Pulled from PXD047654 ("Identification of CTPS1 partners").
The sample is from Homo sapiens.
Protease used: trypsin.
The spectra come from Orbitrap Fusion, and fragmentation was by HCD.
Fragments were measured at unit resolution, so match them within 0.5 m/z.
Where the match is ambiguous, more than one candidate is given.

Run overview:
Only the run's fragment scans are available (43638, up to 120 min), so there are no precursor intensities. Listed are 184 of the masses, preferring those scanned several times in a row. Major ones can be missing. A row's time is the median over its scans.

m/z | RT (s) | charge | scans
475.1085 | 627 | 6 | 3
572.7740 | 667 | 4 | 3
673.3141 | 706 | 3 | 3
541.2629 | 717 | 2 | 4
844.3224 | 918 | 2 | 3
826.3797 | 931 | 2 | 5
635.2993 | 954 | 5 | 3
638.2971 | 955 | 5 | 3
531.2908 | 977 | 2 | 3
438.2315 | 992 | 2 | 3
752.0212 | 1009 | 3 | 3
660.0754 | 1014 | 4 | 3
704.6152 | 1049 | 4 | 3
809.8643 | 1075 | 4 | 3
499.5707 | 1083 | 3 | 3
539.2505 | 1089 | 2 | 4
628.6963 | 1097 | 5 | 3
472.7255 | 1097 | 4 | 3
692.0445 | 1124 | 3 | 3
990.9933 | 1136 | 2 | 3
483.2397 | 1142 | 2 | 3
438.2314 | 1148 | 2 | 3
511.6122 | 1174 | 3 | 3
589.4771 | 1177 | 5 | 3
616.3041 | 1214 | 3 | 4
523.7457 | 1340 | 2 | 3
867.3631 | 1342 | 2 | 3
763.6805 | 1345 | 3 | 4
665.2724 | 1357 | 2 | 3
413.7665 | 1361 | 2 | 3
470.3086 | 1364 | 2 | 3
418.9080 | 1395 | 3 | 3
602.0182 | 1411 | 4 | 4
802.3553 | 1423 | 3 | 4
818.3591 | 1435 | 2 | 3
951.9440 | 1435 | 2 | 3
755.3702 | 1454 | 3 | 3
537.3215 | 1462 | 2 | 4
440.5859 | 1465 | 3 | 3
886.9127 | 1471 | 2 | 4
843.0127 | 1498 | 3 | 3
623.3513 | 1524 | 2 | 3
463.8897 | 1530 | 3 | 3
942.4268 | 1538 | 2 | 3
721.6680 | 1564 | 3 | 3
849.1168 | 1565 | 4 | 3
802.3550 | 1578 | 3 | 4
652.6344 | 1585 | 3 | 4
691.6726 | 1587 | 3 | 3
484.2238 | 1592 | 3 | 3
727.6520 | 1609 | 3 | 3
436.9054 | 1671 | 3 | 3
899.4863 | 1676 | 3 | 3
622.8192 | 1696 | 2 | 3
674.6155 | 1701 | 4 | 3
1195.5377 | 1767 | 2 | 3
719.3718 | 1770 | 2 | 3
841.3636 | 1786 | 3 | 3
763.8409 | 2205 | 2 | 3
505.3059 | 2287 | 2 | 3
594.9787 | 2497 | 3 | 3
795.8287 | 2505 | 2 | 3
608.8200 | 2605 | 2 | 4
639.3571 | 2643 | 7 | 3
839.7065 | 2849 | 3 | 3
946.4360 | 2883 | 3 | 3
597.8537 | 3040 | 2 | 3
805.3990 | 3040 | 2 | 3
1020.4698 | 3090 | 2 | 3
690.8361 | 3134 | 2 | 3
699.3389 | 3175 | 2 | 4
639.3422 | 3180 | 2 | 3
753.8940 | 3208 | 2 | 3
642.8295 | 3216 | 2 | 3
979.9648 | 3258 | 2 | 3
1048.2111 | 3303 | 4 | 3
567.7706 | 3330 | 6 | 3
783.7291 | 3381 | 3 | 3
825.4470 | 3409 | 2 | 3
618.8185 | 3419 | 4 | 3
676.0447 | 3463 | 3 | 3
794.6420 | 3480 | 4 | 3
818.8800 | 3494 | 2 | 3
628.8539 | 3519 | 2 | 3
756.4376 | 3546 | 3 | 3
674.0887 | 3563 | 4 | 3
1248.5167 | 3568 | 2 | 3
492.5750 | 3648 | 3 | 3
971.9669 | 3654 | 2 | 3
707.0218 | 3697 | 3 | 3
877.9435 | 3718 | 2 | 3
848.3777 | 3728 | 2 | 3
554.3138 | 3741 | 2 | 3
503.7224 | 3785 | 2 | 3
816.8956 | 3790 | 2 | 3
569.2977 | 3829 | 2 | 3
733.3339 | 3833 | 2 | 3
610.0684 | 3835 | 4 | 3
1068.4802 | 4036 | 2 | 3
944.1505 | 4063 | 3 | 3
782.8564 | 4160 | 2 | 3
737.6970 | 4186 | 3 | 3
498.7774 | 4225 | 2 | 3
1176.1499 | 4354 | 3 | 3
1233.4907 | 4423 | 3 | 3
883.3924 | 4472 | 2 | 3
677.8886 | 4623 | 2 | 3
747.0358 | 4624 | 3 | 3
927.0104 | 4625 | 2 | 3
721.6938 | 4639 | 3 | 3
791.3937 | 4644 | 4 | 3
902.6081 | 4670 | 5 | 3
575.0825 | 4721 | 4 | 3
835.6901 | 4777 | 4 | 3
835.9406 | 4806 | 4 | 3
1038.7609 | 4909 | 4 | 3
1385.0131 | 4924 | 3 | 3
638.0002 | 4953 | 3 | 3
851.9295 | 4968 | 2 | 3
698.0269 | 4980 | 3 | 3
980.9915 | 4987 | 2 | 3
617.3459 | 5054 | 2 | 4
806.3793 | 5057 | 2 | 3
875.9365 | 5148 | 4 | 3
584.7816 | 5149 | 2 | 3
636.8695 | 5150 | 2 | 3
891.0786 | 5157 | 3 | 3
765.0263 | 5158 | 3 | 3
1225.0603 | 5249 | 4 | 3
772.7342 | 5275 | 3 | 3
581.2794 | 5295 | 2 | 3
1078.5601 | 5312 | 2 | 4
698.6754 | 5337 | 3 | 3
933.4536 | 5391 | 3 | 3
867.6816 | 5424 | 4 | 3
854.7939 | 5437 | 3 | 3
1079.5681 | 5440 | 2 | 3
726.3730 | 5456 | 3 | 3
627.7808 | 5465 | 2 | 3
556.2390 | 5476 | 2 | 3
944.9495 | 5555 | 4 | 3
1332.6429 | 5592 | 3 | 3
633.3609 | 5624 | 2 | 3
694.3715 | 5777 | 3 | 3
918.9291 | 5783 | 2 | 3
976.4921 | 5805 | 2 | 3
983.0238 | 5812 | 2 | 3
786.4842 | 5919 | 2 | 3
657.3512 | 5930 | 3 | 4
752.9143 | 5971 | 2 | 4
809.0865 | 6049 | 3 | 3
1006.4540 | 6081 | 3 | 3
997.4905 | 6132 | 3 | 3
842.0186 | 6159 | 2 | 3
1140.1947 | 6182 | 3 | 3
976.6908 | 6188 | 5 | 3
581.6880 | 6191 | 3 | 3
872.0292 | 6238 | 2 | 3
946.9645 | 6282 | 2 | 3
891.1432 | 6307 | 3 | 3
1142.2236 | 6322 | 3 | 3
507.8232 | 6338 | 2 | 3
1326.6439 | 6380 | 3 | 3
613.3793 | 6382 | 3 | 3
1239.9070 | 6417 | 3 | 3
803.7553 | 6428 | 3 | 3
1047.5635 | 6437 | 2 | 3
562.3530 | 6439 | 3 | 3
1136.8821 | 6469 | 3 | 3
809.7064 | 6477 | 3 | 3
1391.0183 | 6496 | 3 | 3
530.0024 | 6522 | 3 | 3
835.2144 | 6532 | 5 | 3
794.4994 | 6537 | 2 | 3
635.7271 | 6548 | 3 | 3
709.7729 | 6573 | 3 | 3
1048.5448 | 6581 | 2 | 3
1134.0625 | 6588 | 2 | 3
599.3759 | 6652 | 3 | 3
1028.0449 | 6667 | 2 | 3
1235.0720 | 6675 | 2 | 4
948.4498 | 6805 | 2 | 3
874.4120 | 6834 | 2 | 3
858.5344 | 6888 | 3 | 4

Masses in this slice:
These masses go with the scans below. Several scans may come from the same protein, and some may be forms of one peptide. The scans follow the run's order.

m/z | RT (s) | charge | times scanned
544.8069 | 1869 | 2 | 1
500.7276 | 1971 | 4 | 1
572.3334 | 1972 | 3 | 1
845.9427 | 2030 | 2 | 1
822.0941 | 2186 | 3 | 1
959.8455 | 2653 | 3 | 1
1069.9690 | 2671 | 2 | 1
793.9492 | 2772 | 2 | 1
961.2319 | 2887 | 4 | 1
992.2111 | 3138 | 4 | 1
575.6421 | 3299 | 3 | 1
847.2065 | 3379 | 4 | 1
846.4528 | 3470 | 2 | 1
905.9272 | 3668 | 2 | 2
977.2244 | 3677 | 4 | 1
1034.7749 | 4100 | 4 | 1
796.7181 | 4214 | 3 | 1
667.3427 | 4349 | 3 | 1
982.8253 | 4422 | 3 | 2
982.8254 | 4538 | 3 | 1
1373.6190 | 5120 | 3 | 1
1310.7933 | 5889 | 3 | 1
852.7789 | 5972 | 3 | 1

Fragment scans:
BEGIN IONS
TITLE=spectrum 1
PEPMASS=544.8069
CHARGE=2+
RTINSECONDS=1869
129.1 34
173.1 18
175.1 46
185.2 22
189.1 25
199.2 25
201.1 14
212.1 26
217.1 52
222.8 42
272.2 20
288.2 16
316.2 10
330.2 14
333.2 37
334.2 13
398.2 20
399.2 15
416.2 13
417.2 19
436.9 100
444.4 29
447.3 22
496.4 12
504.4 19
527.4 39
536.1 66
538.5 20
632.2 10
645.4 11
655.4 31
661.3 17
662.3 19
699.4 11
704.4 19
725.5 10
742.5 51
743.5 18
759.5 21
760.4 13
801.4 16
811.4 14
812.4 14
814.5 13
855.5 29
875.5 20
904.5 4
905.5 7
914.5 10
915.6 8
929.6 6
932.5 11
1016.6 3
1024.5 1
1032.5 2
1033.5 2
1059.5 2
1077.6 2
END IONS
Ion assignments: 175.1 [y1], 288.2 [y2], 444.4 [y3], 759.5 [y6], 436.9 [y7++], 217.1 [b2], 330.2 [b3], 417.2 [b4], 645.4 [b6], 801.4 [b7], 914.5 [b8], 655.4 [y5-NH3], 742.5 [y6-NH3], 855.5 [y7-NH3], 199.2 [b2-H2O], 189.1 [a2], 536.1 [precursor-H2O++], 743.5 [y6-NH3 iso1], 760.4 [y6 iso1]
Candidate peptides:
* SELSLDRLR (prob. 99%)
From: DNA-directed RNA polymerase I subunit RPA1 (POLR1A, O95602)

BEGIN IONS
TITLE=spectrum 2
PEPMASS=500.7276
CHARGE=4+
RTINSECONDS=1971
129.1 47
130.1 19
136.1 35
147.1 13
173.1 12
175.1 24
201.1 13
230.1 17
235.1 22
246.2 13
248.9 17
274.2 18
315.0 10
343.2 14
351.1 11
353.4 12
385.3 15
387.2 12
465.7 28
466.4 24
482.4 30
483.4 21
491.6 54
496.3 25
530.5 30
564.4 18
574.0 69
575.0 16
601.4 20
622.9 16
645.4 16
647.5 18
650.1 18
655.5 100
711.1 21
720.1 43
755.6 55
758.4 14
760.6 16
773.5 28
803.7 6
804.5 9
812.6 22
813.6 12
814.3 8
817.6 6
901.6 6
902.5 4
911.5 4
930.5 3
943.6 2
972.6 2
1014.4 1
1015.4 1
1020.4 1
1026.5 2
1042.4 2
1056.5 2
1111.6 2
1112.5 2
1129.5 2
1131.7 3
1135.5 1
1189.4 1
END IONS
Ion assignments: 175.1 [y1], 246.2 [y2], 496.3 [y4], 248.9 [y4++], 930.5 [y7], 465.7 [y7++], 530.5 [y8++], 574.0 [y9++], 655.5 [y10++], 720.1 [y11++], 755.6 [y12++], 812.6 [y13++], 943.6 [y15++], 230.1 [b2], 1129.5 [y9-NH3], 136.1 [immonium Y]
Candidate peptides:
* NDFNAEYSEYRDLHAR (prob. 99%)
From: RNA polymerase II elongation factor ELL (ELL, P55199)

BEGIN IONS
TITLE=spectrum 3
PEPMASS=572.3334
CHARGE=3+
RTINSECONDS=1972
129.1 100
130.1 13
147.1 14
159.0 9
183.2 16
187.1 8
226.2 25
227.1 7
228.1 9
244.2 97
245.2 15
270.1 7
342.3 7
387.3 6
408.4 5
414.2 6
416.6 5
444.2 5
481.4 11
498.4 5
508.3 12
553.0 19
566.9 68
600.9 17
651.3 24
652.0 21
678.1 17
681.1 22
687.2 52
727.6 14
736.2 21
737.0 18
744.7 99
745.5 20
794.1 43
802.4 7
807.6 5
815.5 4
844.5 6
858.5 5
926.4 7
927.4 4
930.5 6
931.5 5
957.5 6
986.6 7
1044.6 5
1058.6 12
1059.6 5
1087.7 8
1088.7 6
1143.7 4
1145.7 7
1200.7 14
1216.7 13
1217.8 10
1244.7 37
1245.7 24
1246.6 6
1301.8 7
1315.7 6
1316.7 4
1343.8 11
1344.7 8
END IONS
Ion assignments: 147.1 [y1], 244.2 [y2], 444.2 [y4], 986.6 [y9], 1087.7 [y10], 1200.7 [y11], 600.9 [y11++], 1301.8 [y12], 651.3 [y12++], 744.7 [y13++], 794.1 [y14++], 228.1 [b2], 414.2 [b3], 687.2 [b12++], 129.1 [y1-H2O], 226.2 [y2-H2O], 678.1 [b12-H2O++], 727.6 [b13-H2O++], 159.0 [immonium W], 1088.7 [y10 iso1]
Candidate peptides:
* KVWTITSVRAETVPK (prob. 99%)
From: Isoform Beta of Nucleolar and coiled-body phosphoprotein 1 (NOLC1, Q14978-2)

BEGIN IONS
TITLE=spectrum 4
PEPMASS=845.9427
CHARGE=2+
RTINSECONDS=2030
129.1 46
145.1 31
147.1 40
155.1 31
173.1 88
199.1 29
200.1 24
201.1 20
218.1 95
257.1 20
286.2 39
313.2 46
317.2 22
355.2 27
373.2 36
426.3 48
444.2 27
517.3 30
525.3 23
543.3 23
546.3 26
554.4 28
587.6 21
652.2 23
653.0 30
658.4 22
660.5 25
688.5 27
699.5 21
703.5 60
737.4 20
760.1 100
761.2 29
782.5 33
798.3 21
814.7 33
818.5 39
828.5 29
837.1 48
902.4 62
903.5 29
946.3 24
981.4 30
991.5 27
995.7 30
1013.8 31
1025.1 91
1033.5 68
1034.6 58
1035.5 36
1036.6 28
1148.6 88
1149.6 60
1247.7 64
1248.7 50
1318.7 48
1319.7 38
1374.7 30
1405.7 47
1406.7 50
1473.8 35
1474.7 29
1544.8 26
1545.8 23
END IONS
Ion assignments: 147.1 [y1], 218.1 [y2], 317.2 [y3], 517.3 [y5], 902.4 [y8], 1033.5 [y9], 1148.6 [y10], 1247.7 [y11], 1318.7 [y12], 1405.7 [y13], 703.5 [y13++], 760.1 [y14++], 173.1 [b2], 286.2 [b3], 373.2 [b4], 444.2 [b5], 543.3 [b6], 658.4 [b7], 1374.7 [b13], 1473.8 [b14], 737.4 [b14++], 1544.8 [b15], 129.1 [y1-H2O], 155.1 [b2-H2O], 355.2 [b4-H2O], 426.3 [b5-H2O], 525.3 [b6-H2O], 145.1 [a2], 837.1 [precursor-H2O++], 903.5 [y8 iso1], 1149.6 [y10 iso1], 1248.7 [y11 iso1], 1319.7 [y12 iso1], 1406.7 [y13 iso1], 1474.7 [b14 iso1], 1545.8 [b15 iso1]
Candidate peptides:
* TALSAVDMTQREAVAK (prob. 99%)
From: DNA-directed RNA polymerase I subunit RPA1 (POLR1A, O95602)

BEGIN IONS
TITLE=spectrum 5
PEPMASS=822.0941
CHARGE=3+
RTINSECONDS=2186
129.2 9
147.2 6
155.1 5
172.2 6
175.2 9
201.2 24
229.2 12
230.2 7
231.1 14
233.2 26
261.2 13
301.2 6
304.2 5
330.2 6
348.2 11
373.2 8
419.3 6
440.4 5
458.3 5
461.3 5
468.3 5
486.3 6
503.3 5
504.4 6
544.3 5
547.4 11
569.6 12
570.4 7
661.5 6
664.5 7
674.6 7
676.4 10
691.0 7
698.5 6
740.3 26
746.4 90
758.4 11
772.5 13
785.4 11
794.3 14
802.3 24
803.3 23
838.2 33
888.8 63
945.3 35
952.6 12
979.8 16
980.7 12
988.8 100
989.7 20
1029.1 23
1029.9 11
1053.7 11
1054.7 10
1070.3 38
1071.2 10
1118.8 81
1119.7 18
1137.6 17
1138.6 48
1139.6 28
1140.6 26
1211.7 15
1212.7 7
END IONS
Ion assignments: 147.2 [y1], 419.3 [y4], 547.4 [y5], 674.6 [y12++], 802.3 [y14++], 838.2 [y15++], 888.8 [y16++], 945.3 [y17++], 988.8 [y18++], 1070.3 [y19++], 1118.8 [y20++], 746.4 [y20+++], 229.2 [b2], 129.2 [y1-H2O], 772.5 [b7-H2O], 461.3 [a4], 201.2 [a2 or y2-NH3]
Candidate peptides:
* VEPYSLTAQQSSLIREDKSNAK (prob. 99%)
From: E3 ubiquitin-protein ligase UHRF1 (UHRF1, Q96T88)

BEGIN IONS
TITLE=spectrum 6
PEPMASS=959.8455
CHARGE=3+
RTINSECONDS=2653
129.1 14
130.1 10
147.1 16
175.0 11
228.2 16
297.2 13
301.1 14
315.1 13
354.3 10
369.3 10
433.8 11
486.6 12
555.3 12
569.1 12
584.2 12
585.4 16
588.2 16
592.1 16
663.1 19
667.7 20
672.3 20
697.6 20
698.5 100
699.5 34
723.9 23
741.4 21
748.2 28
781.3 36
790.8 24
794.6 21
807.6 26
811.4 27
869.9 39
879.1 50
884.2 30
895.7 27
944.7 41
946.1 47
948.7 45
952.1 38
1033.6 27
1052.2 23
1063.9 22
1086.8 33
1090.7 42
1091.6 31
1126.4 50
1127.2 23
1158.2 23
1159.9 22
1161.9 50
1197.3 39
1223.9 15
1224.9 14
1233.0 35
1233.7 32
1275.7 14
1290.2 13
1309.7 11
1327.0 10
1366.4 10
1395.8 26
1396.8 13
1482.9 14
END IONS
Ion assignments: 147.1 [y1], 1395.8 [y16], 948.7 [y21++], 1033.6 [y23++], 1090.7 [y24++], 1126.4 [y25++], 1161.9 [y26++], 1197.3 [y27++], 1233.0 [y28++], 228.2 [b2], 1482.9 [b16], 790.8 [b17++], 1309.7 [b30++], 1366.4 [b31++], 297.2 [b3-H2O], 794.6 [b9-H2O], 698.5 [b8 or y16++], 1223.9 [y28-H2O++ or y14-H2O], 1396.8 [y16 iso1]
Candidate peptides:
* LNSVAAAANGLGAEKDPGRSAPGAASAAAALK (prob. 90%)
From: Zinc finger protein 703 (ZNF703, Q9H7S9)

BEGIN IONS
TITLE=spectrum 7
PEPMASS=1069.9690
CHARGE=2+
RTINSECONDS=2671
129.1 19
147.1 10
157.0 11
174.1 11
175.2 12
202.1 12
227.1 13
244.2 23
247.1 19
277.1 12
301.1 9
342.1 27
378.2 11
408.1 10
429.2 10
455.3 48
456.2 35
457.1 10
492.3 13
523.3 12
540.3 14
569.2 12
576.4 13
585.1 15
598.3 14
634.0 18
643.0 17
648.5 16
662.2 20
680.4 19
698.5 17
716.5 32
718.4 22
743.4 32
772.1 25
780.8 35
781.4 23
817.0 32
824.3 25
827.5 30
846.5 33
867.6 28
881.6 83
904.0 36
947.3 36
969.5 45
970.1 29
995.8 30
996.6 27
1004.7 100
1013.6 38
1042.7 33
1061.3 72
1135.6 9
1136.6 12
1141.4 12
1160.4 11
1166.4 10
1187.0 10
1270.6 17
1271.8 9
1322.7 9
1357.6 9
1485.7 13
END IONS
Ion assignments: 247.1 [y2], 378.2 [y3], 969.5 [y17++], 202.1 [b2], 827.5 [b7], 1141.4 [b11], 1270.6 [b12], 1357.6 [b13], 1485.7 [b14], 743.4 [b14++], 817.0 [b15++], 1004.7 [b18++], 1166.4 [y10-H2O], 174.1 [a2], 881.6 [b16++ or b8-NH3], 1061.3 [precursor-H2O++]
Candidate peptides:
* NSPEDKRAGGEESQFEMDI (prob. 99%)
From: Eukaryotic translation initiation factor 4E-binding protein 1 (EIF4EBP1, Q13541)

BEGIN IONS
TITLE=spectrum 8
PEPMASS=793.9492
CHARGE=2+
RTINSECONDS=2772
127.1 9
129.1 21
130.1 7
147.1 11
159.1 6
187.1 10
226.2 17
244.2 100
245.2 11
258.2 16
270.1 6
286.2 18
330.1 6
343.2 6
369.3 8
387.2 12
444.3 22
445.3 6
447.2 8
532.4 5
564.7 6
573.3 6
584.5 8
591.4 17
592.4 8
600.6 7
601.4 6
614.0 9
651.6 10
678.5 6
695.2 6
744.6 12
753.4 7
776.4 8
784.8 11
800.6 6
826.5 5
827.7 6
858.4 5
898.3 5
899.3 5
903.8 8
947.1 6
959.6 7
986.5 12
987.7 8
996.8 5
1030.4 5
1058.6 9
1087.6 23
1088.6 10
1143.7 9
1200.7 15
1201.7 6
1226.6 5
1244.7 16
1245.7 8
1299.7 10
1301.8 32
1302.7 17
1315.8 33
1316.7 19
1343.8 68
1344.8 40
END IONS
Relative to scan 3, this peptide measures about 128.09 Da lighter. Shared peaks include scan 3's y2, y4, y9, y10, y11, y12, y12++ and y13++. Moved by the same mass: scan 3's b3 to 286.2 (b2 here).
Ion assignments: 147.1 [y1], 244.2 [y2], 343.2 [y3], 444.3 [y4], 573.3 [y5], 800.6 [y7], 986.5 [y9], 1087.6 [y10], 1200.7 [y11], 1301.8 [y12], 651.6 [y12++], 744.6 [y13++], 286.2 [b2], 387.2 [b3], 1143.7 [b10], 1244.7 [b11], 1343.8 [b12], 129.1 [y1-H2O], 226.2 [y2-H2O], 369.3 [b3-H2O], 1226.6 [b11-H2O], 258.2 [a2], 1315.8 [a12], 784.8 [precursor-H2O++], 159.1 [immonium W], 445.3 [y4 iso1], 987.7 [y9 iso1], 1088.6 [y10 iso1], 1201.7 [y11 iso1], 1245.7 [b11 iso1], 1302.7 [y12 iso1], 1344.8 [b12 iso1]
Candidate peptides:
* VWTITSVRAETVPK (prob. 99%)
From: Isoform Beta of Nucleolar and coiled-body phosphoprotein 1 (NOLC1, Q14978-2)

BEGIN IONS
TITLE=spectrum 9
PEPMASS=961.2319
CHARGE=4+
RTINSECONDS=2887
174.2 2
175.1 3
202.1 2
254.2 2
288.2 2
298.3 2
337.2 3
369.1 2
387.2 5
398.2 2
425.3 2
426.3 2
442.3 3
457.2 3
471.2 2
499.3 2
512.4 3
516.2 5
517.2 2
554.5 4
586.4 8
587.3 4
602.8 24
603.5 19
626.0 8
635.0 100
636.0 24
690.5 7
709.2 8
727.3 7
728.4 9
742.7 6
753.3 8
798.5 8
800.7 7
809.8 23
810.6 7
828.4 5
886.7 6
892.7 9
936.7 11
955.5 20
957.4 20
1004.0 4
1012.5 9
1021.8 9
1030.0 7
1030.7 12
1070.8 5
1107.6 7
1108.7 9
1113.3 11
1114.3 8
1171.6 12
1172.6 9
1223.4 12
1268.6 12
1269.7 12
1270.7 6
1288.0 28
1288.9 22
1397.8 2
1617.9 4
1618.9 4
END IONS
Ion assignments: 175.1 [y1], 288.2 [y2], 425.3 [y3], 512.4 [y4], 727.3 [y6], 798.5 [y7], 1171.6 [y10], 586.4 [y10++], 1268.6 [y11], 635.0 [y11++], 1397.8 [y12], 892.7 [y16++], 202.1 [b2], 398.2 [b4], 499.3 [b5], 728.4 [b7], 1617.9 [b15], 809.8 [b15++], 886.7 [b17++], 1030.0 [b20++], 1223.4 [b24++], 1288.0 [b25++], 174.2 [a2], 1113.3 [y21++ or b22-H2O++], 1172.6 [y10 iso1], 1269.7 [y11 iso1], 1618.9 [b15 iso1]
Candidate peptides:
* NSPVTKTPPRDLPTIPGVTSPSSDEPPM[Oxidation]EASQSHLR (prob. 99%)
From: Eukaryotic translation initiation factor 4E-binding protein 1 (EIF4EBP1, Q13541)

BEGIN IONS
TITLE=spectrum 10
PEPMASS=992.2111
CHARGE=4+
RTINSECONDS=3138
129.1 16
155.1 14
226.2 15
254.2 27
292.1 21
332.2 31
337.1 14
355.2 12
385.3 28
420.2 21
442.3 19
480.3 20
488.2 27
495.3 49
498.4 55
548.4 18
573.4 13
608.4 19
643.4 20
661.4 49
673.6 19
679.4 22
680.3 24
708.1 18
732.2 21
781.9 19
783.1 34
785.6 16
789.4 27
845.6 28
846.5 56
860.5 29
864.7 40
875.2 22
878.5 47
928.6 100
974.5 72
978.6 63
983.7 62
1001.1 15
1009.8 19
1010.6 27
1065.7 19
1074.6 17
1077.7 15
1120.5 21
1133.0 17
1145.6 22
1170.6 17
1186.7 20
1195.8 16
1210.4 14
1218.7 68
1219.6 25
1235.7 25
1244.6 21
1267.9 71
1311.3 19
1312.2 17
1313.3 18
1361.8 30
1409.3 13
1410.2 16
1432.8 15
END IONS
Ion assignments: 488.2 [y4], 548.4 [y9++], 1074.6 [y18++], 1267.9 [y22++], 1311.3 [y23++], 1361.8 [y24++], 680.3 [b6], 878.5 [b8], 1145.6 [b11], 573.4 [b11++], 1244.6 [b12], 673.6 [b13++], 1432.8 [b14], 974.5 [b19++], 129.1 [y1-H2O], 860.5 [b8-H2O], 845.6 [y22+++ or y7], 1218.7 [y22-H3PO4++ or y21++]
Candidate peptides:
* TPPRDLPTIPGVTSPSSDEPPM[Oxidation]EAS[Phospho]QSHLRNSPEDK (prob. 30%)
* TPPRDLPTIPGVTSPSSDEPPM[Oxidation]EASQSHLRNS[Phospho]PEDK (prob. 30%)
* TPPRDLPTIPGVTSPSSDEPPM[Oxidation]EASQS[Phospho]HLRNSPEDK (prob. 20%)
From: Eukaryotic translation initiation factor 4E-binding protein 1 (EIF4EBP1, Q13541)

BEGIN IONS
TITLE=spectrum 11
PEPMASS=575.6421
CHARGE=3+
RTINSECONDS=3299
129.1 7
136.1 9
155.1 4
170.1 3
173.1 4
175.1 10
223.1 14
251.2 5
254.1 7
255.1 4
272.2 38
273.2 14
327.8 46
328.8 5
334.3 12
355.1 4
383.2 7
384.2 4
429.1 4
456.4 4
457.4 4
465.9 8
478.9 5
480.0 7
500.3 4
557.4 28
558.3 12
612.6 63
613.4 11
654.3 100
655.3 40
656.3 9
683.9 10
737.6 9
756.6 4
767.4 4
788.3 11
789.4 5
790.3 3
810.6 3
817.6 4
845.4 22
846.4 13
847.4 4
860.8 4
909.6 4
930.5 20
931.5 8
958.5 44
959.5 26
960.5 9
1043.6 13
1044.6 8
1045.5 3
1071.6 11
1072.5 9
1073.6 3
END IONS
Ion assignments: 175.1 [y1], 272.2 [y2], 500.3 [y4], 557.4 [y5], 654.3 [y6], 327.8 [y6++], 767.4 [y7], 788.3 [b7], 845.4 [b8], 958.5 [b9], 1071.6 [b10], 254.1 [y2-H2O], 383.2 [y3-H2O], 930.5 [a9], 1043.6 [a10], 558.3 [y5 iso1], 655.3 [y6 iso1], 789.4 [b7 iso1], 846.4 [b8 iso1], 959.5 [b9 iso1], 1072.5 [b10 iso1]
Candidate peptides:
* GIRSQMDGLIPGVEPR (prob. 99%)
From: Nucleolar protein 58 (NOP58, Q9Y2X3)

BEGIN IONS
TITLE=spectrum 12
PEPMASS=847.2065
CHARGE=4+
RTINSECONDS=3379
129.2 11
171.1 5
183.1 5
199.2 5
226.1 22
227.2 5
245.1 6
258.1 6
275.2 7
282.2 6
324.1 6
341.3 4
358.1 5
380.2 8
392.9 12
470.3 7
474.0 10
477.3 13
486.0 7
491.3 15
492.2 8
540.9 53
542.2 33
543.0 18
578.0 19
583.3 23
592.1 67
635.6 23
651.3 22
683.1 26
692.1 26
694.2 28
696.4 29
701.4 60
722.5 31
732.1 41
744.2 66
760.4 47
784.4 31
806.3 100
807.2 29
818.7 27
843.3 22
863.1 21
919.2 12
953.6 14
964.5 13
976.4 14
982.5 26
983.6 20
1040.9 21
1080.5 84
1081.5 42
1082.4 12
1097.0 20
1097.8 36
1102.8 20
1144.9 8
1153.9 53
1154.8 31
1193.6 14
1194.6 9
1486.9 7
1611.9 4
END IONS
Ion assignments: 275.2 [y2], 491.3 [y4], 701.4 [y6], 1080.5 [y9], 540.9 [y9++], 1193.6 [y10], 1102.8 [y19++], 171.1 [b2], 474.0 [b9++], 542.2 [b10++], 592.1 [b11++], 635.6 [b12++], 692.1 [b13++], 806.3 [b15++], 976.4 [b18++], 651.3 [b18+++], 1040.9 [b19++], 694.2 [b19+++], 1097.0 [b20++], 732.1 [b20+++], 1153.9 [b21++], 129.2 [y1-H2O], 258.1 [y2-NH3], 784.4 [y7-H3PO4], 392.9 [y7-H3PO4++], 982.5 [y9-H3PO4], 1486.9 [y26-H2O++], 1144.9 [b21-H2O++], 1081.5 [y9 iso1], 1194.6 [y10 iso1]
Candidate peptides:
* IGPKKPLPDHVSIVEPKDEILPTT[Phospho]PISEQK (prob. 95%)
From: Small ribosomal subunit protein uS3 (RPS3, P23396)

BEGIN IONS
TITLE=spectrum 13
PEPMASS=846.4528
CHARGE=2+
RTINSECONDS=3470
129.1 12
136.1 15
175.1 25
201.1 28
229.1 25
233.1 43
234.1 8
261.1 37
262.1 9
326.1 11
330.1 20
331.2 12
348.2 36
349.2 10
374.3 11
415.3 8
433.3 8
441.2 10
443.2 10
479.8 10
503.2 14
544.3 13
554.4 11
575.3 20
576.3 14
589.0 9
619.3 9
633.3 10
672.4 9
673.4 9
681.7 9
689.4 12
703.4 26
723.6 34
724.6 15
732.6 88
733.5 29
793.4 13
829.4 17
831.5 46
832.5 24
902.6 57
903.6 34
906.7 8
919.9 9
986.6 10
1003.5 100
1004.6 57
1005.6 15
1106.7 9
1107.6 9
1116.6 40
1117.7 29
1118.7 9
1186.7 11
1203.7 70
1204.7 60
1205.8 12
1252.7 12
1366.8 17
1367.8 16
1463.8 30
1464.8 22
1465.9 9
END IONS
Ion assignments: 175.1 [y1], 575.3 [y5], 703.4 [y6], 831.5 [y7], 902.6 [y8], 1003.5 [y9], 1116.6 [y10], 1203.7 [y11], 1366.8 [y12], 1463.8 [y13], 732.6 [y13++], 229.1 [b2], 326.1 [b3], 576.3 [b5], 689.4 [b6], 723.6 [y13-H2O++], 672.4 [b6-NH3], 201.1 [a2], 1186.7 [y11-NH3 or b11-H2O], 136.1 [immonium Y], 832.5 [y7 iso1], 903.6 [y8 iso1], 1004.6 [y9 iso1], 1117.7 [y10 iso1], 1204.7 [y11 iso1], 1367.8 [y12 iso1], 1464.8 [y13 iso1]
Candidate peptides:
* VEPYSLTAQQSSLIR (prob. 99%)
From: E3 ubiquitin-protein ligase UHRF1 (UHRF1, Q96T88)

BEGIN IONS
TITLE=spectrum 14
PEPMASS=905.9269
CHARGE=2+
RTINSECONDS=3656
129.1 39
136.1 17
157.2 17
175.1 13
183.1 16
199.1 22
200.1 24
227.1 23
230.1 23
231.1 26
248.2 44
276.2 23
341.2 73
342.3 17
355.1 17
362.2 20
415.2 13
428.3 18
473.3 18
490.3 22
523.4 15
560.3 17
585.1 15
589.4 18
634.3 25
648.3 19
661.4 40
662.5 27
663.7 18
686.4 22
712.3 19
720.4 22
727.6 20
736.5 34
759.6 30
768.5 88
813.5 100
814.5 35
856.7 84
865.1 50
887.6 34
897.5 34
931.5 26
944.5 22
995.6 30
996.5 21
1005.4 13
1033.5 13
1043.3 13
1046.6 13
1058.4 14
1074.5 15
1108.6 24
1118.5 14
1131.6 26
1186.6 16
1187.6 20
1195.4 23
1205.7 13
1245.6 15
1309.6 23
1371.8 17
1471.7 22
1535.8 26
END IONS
Ion assignments: 362.2 [y4], 490.3 [y5], 589.4 [y6], 720.4 [y7], 995.6 [y9], 1108.6 [y10], 1309.6 [y12], 1535.8 [y14], 768.5 [y14++], 276.2 [b2], 944.5 [b8], 129.1 [y1-H2O], 200.1 [y2-H2O], 473.3 [y5-NH3], 355.1 [b3-H2O], 686.4 [b6-NH3], 1074.5 [b9-NH3], 248.2 [a2], 996.5 [y9 iso1]
Candidate peptides:
* QFPENSLQM[Oxidation]MVQSGAK (prob. 65%)
* QFPENSLQMM[Oxidation]VQSGAK (prob. 30%)
From: DNA-directed RNA polymerase I subunit RPA1 (POLR1A, O95602)

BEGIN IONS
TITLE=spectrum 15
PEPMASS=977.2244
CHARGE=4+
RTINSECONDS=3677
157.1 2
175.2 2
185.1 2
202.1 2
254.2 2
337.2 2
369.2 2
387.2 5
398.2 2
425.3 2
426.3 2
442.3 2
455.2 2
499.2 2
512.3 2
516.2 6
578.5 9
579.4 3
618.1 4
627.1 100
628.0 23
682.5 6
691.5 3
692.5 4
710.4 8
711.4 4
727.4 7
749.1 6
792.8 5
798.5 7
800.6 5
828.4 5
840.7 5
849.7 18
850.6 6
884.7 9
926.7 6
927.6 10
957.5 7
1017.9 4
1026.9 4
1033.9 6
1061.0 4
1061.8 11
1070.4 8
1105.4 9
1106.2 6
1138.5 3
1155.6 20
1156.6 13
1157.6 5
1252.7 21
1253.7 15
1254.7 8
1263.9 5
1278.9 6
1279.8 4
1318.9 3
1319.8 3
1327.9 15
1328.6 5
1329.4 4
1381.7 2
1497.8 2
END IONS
Ion assignments: no assignments
Candidate peptides: no reliable match

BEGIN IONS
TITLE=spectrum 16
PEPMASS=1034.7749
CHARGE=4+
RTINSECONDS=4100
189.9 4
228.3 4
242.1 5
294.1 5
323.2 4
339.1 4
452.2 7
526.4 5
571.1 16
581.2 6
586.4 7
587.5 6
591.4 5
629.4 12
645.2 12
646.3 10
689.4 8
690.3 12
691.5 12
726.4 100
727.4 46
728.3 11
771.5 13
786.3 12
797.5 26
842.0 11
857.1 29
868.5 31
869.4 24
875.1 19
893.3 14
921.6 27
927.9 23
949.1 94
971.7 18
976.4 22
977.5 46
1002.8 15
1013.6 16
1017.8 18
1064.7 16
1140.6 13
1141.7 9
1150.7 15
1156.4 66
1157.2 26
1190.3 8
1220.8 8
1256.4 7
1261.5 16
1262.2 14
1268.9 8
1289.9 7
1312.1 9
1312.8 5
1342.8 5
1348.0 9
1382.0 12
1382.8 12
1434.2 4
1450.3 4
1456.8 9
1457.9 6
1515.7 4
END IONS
Ion assignments: 1150.7 [y11], 977.5 [y19++], 1256.4 [y24++], 857.1 [y25+++], 1434.2 [y28++], 571.1 [b5], 976.4 [b18++], 927.9 [b17++ or y18++], 1140.6 [y22++ or b21++], 1261.5 [b23++ or y12-H2O]
Candidate peptides:
* ESPQEIARKVEGQLGCKPEVTIECTGAEASIQAGIYATR as its M+3 isotope (prob. 30%)
From: Sorbitol dehydrogenase (SORD, Q00796), if the peptide is right

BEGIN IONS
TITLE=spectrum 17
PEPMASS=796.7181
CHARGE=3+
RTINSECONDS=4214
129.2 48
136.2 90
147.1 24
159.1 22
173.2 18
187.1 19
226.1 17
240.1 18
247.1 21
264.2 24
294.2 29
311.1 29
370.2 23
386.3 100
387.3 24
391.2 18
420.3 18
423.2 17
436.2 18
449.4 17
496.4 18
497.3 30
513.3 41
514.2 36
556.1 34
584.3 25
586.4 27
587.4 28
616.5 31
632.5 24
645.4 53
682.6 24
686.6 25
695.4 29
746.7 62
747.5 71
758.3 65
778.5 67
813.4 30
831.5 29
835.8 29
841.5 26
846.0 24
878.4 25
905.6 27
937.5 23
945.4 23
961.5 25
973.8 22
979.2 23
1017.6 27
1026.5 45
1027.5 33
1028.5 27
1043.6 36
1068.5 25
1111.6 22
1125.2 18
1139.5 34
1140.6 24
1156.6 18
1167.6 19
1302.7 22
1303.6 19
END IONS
Ion assignments: 147.1 [y1], 386.3 [y4], 645.4 [y6], 758.3 [y7], 905.6 [y8], 1068.5 [y9], 616.5 [y10++], 391.2 [b3], 1043.6 [b11], 1156.6 [b12], 937.5 [b17++], 129.2 [y1-H2O], 496.4 [y5-H2O], 513.3 [b11-H2O++], 264.2 [a2], 420.3 [a4], 136.2 [immonium Y], 387.3 [y4 iso1]
Candidate peptides:
* QYVGAAHGMAGIYYM[Oxidation]LMQPAAK as its M+1 isotope (prob. 90%)
From: LanC-like protein 2 (LANCL2, Q9NS86)

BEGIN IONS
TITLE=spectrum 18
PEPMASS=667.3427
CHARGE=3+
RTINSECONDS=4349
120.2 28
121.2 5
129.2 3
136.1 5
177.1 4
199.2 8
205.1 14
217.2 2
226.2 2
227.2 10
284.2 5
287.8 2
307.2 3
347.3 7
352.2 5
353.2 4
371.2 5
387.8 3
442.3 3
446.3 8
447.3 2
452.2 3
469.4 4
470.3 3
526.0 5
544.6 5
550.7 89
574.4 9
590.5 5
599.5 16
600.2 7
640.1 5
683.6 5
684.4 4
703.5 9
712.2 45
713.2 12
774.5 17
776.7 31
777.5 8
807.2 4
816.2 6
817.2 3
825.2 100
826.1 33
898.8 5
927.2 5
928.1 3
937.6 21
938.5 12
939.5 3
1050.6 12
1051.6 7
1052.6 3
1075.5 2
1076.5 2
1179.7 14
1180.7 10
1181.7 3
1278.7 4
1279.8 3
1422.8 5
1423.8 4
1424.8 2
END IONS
Ion assignments: 347.3 [y3], 446.3 [y4], 574.4 [y5], 703.5 [y6], 774.5 [y7], 937.6 [y8], 1050.6 [y9], 526.0 [y9++], 1179.7 [y10], 590.5 [y10++], 1278.7 [y11], 640.1 [y11++], 683.6 [y12++], 1422.8 [y13], 712.2 [y13++], 776.7 [y14++], 825.2 [y15++], 550.7 [y15+++], 898.8 [y16++], 599.5 [y16+++], 927.2 [y17++], 205.1 [b2], 352.2 [b3], 177.1 [a2], 120.2 [immonium F], 136.1 [immonium Y], 447.3 [y4 iso1], 938.5 [y8 iso1], 1051.6 [y9 iso1], 1180.7 [y10 iso1], 1279.8 [y11 iso1], 1423.8 [y13 iso1]
Candidate peptides:
* FGFPEGSVELYAEKVATR (prob. 99%)
From: Small ribosomal subunit protein uS3 (RPS3, P23396)

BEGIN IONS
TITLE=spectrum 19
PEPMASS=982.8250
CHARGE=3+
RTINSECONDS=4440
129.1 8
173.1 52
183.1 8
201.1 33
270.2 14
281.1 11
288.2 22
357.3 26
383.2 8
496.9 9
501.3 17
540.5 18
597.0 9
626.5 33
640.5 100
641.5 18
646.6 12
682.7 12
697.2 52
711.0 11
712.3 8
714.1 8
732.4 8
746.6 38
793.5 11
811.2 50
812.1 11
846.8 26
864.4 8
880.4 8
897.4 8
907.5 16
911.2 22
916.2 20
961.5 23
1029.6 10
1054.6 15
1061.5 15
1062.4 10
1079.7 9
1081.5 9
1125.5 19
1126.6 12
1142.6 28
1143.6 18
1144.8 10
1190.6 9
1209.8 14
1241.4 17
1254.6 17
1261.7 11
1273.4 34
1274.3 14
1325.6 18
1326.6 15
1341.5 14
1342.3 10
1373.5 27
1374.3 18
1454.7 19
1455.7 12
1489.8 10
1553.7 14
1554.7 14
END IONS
Ion assignments: 288.2 [y2], 201.1 [y3++], 746.6 [y13++], 712.3 [y19+++], 864.4 [y23+++], 357.3 [b3], 626.5 [b11++], 1273.4 [b23++], 270.2 [y2-H2O], 383.2 [y3-H2O], 1061.5 [y9-NH3], 1062.4 [y9-NH3 iso1]
Candidate peptides:
* AWVKETPRSVPGFNPDSMCESQVIIR (prob. 35%)
From: DNA-directed RNA polymerase I subunit RPA1 (POLR1A, O95602), if the peptide is right

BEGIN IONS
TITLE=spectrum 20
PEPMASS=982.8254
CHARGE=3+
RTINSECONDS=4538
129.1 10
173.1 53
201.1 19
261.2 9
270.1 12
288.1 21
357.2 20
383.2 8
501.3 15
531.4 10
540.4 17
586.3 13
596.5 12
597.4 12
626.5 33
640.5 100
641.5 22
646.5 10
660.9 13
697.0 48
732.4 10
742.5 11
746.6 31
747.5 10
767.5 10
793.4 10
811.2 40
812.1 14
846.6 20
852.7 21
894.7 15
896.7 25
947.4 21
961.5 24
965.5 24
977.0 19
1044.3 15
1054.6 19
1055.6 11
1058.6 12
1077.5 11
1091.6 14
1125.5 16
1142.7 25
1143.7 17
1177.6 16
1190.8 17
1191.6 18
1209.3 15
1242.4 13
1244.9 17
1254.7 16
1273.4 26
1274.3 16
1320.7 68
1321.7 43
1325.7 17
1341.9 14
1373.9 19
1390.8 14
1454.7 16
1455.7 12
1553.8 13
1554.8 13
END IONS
Ion assignments: 288.1 [y2], 201.1 [y3++], 947.4 [y8], 746.6 [y13++], 896.7 [y16++], 357.2 [b3], 626.5 [b11++], 1273.4 [b23++], 270.1 [y2-H2O], 383.2 [y3-H2O], 586.3 [a5], 977.0 [precursor-H2O+++]
Candidate peptides:
* AWVKETPRSVPGFNPDSMCESQVIIR (prob. 65%)
From: DNA-directed RNA polymerase I subunit RPA1 (POLR1A, O95602), if the peptide is right

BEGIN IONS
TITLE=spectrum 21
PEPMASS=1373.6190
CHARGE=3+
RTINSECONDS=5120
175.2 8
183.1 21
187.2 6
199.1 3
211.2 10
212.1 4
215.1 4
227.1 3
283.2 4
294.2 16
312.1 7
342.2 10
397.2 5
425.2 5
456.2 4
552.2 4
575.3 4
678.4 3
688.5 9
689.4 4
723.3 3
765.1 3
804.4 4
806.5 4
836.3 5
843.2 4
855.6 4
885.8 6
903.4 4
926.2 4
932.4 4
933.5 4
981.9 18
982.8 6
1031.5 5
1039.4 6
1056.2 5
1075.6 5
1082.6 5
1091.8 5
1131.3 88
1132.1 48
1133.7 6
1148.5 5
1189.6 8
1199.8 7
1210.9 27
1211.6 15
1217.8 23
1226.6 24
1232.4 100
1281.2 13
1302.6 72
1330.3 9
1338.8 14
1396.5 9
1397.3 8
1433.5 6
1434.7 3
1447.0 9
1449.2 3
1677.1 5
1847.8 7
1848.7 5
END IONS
Ion assignments: 175.2 [y1], 575.3 [y5], 688.5 [y6], 932.4 [y8], 1189.6 [y10], 981.9 [y16++], 1131.3 [y19++], 1217.8 [y21++], 1338.8 [y23++], 1396.5 [y24++], 1677.1 [y29++], 1847.8 [y32++], 1232.4 [y32+++], 1302.6 [y34+++], 215.1 [b2], 312.1 [b3], 425.2 [b4], 294.2 [b3-H2O], 1211.6 [b11-NH3], 187.2 [a2], 1226.6 [y32-H2O+++ or y32-NH3+++], 1330.3 [y23-H2O++ or y35-H2O+++], 689.4 [y6 iso1]
Candidate peptides:
* LTPLPEDNSM[Oxidation]NVDQDGDPSDRMEVQ[Deamidated]EQEEDISSLIR (prob. 40%)
* LTPLPEDNSM[Oxidation]NVDQDGDPSDRMEVQEQEEDISSLIR as its M+1 isotope (prob. 10%)
* LTPLPEDNSM[Oxidation]NVDQ[Deamidated]DGDPSDRMEVQEQEEDISSLIR (prob. 5%)
From: DNA-dependent protein kinase catalytic subunit (PRKDC, P78527), if the peptide is right

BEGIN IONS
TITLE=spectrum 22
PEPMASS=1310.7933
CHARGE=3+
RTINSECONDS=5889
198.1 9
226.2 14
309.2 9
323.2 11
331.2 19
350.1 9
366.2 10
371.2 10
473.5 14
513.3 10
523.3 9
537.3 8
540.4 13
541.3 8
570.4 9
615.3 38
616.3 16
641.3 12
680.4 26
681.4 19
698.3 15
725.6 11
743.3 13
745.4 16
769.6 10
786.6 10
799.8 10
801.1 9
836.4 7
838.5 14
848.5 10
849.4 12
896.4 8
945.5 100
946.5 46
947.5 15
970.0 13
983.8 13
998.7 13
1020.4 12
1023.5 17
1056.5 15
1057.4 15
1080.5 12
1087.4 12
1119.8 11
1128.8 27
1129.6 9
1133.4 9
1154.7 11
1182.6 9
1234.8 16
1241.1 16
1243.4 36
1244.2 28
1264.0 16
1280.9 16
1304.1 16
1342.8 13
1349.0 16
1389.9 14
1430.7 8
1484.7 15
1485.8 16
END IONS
Ion assignments: no assignments
Candidate peptides: unknown

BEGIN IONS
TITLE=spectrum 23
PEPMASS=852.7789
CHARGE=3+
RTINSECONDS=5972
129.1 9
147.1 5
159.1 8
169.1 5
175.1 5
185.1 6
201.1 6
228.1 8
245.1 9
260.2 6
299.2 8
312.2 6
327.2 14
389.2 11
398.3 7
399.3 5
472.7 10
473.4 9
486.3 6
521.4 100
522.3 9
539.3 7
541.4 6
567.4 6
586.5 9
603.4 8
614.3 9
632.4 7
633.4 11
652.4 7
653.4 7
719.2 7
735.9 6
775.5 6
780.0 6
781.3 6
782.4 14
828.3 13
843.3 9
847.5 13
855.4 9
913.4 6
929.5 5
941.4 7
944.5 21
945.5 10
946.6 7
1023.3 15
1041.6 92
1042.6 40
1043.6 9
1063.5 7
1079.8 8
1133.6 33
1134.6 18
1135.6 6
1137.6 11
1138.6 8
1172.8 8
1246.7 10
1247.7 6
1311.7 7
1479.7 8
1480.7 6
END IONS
Ion assignments: 147.1 [y1], 260.2 [y2], 389.2 [y3], 632.4 [y5], 847.5 [y8], 944.5 [y9], 472.7 [y9++], 1041.6 [y10], 521.4 [y10++], 228.1 [b2], 327.2 [b3], 398.3 [b4], 614.3 [b6], 1133.6 [b10], 567.4 [b10++], 1246.7 [b11], 129.1 [y1-H2O], 486.3 [y4-NH3], 299.2 [a3], 855.4 [b8 or b16++], 945.5 [y9 iso1], 1042.6 [y10 iso1], 1134.6 [b10 iso1], 1247.7 [b11 iso1]
Candidate peptides:
* [Acetyl]-ANVADTKLYDILGVPPGASENELK (prob. 99%)
From: DnaJ homolog subfamily A member 2 (DNAJA2, O60884)

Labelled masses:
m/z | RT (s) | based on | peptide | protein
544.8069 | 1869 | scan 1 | SELSLDRLR | POLR1A
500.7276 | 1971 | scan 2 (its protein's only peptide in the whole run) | NDFNAEYSEYRDLHAR | ELL (rests on one peptide)
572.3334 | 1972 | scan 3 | KVWTITSVRAETVPK | NOLC1
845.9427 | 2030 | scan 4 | TALSAVDMTQREAVAK | POLR1A
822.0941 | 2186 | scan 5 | VEPYSLTAQQSSLIREDKSNAK | UHRF1
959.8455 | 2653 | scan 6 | LNSVAAAANGLGAEKDPGRSAPGAASAAAALK | ZNF703
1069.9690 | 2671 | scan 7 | NSPEDKRAGGEESQFEMDI | EIF4EBP1
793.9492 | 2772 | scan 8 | VWTITSVRAETVPK | NOLC1
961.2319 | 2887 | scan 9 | NSPVTKTPPRDLPTIPGVTSPSSDEPPM[Oxidation]EASQSHLR | EIF4EBP1
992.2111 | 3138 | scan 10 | TPPRDLPTIPGVTSPSSDEPPM[Oxidation]EAS[Phospho]QSHLRNSPEDK (site uncertain) | EIF4EBP1
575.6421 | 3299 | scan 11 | GIRSQMDGLIPGVEPR | NOP58
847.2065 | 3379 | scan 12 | IGPKKPLPDHVSIVEPKDEILPTT[Phospho]PISEQK | RPS3
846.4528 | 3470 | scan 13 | VEPYSLTAQQSSLIR | UHRF1
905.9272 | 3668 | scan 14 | QFPENSLQM[Oxidation]MVQSGAK (site uncertain) | POLR1A
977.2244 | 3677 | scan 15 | no label | -
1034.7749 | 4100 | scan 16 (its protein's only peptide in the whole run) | ESPQEIARKVEGQLGCKPEVTIECTGAEASIQAGIYATR as its M+3 isotope (only a guess) | SORD, if the peptide is right (rests on one peptide)
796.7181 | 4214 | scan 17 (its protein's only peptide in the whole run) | QYVGAAHGMAGIYYM[Oxidation]LMQPAAK as its M+1 isotope | LANCL2 (rests on one peptide)
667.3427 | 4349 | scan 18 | FGFPEGSVELYAEKVATR | RPS3
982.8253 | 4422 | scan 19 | AWVKETPRSVPGFNPDSMCESQVIIR (only a guess) | POLR1A, if the peptide is right
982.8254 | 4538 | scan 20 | AWVKETPRSVPGFNPDSMCESQVIIR (uncertain) | POLR1A, if the peptide is right
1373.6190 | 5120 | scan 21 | LTPLPEDNSM[Oxidation]NVDQDGDPSDRMEVQ[Deamidated]EQEEDISSLIR (only a guess) | PRKDC, if the peptide is right
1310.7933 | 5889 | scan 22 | no label | -
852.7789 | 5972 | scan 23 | [Acetyl]-ANVADTKLYDILGVPPGASENELK | DNAJA2

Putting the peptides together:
- Scans 1, 4 and 14: 3 peptides of DNA-directed RNA polymerase I subunit RPA1 (POLR1A, O95602). These scans cover residues 505-520, 888-903 and 1185-1193 of its 1720 residues. Scans 19 and 20 may belong here too.
- Scans 3 and 8: 2 peptides of Isoform Beta of Nucleolar and coiled-body phosphoprotein 1 (NOLC1, Q14978-2). These scans cover residues 241-255 of its 709 residues.
- Scans 5 and 13: 2 peptides of E3 ubiquitin-protein ligase UHRF1 (UHRF1, Q96T88). These scans cover residues 671-692 of its 793 residues.
- Scans 7, 9 and 10: 3 peptides of Eukaryotic translation initiation factor 4E-binding protein 1 (EIF4EBP1, Q13541). These scans cover residues 64-118 of its 118 residues.
- Scans 12 and 18: 2 peptides of Small ribosomal subunit protein uS3 (RPS3, P23396). These scans cover residues 77-94 and 198-227 of its 243 residues.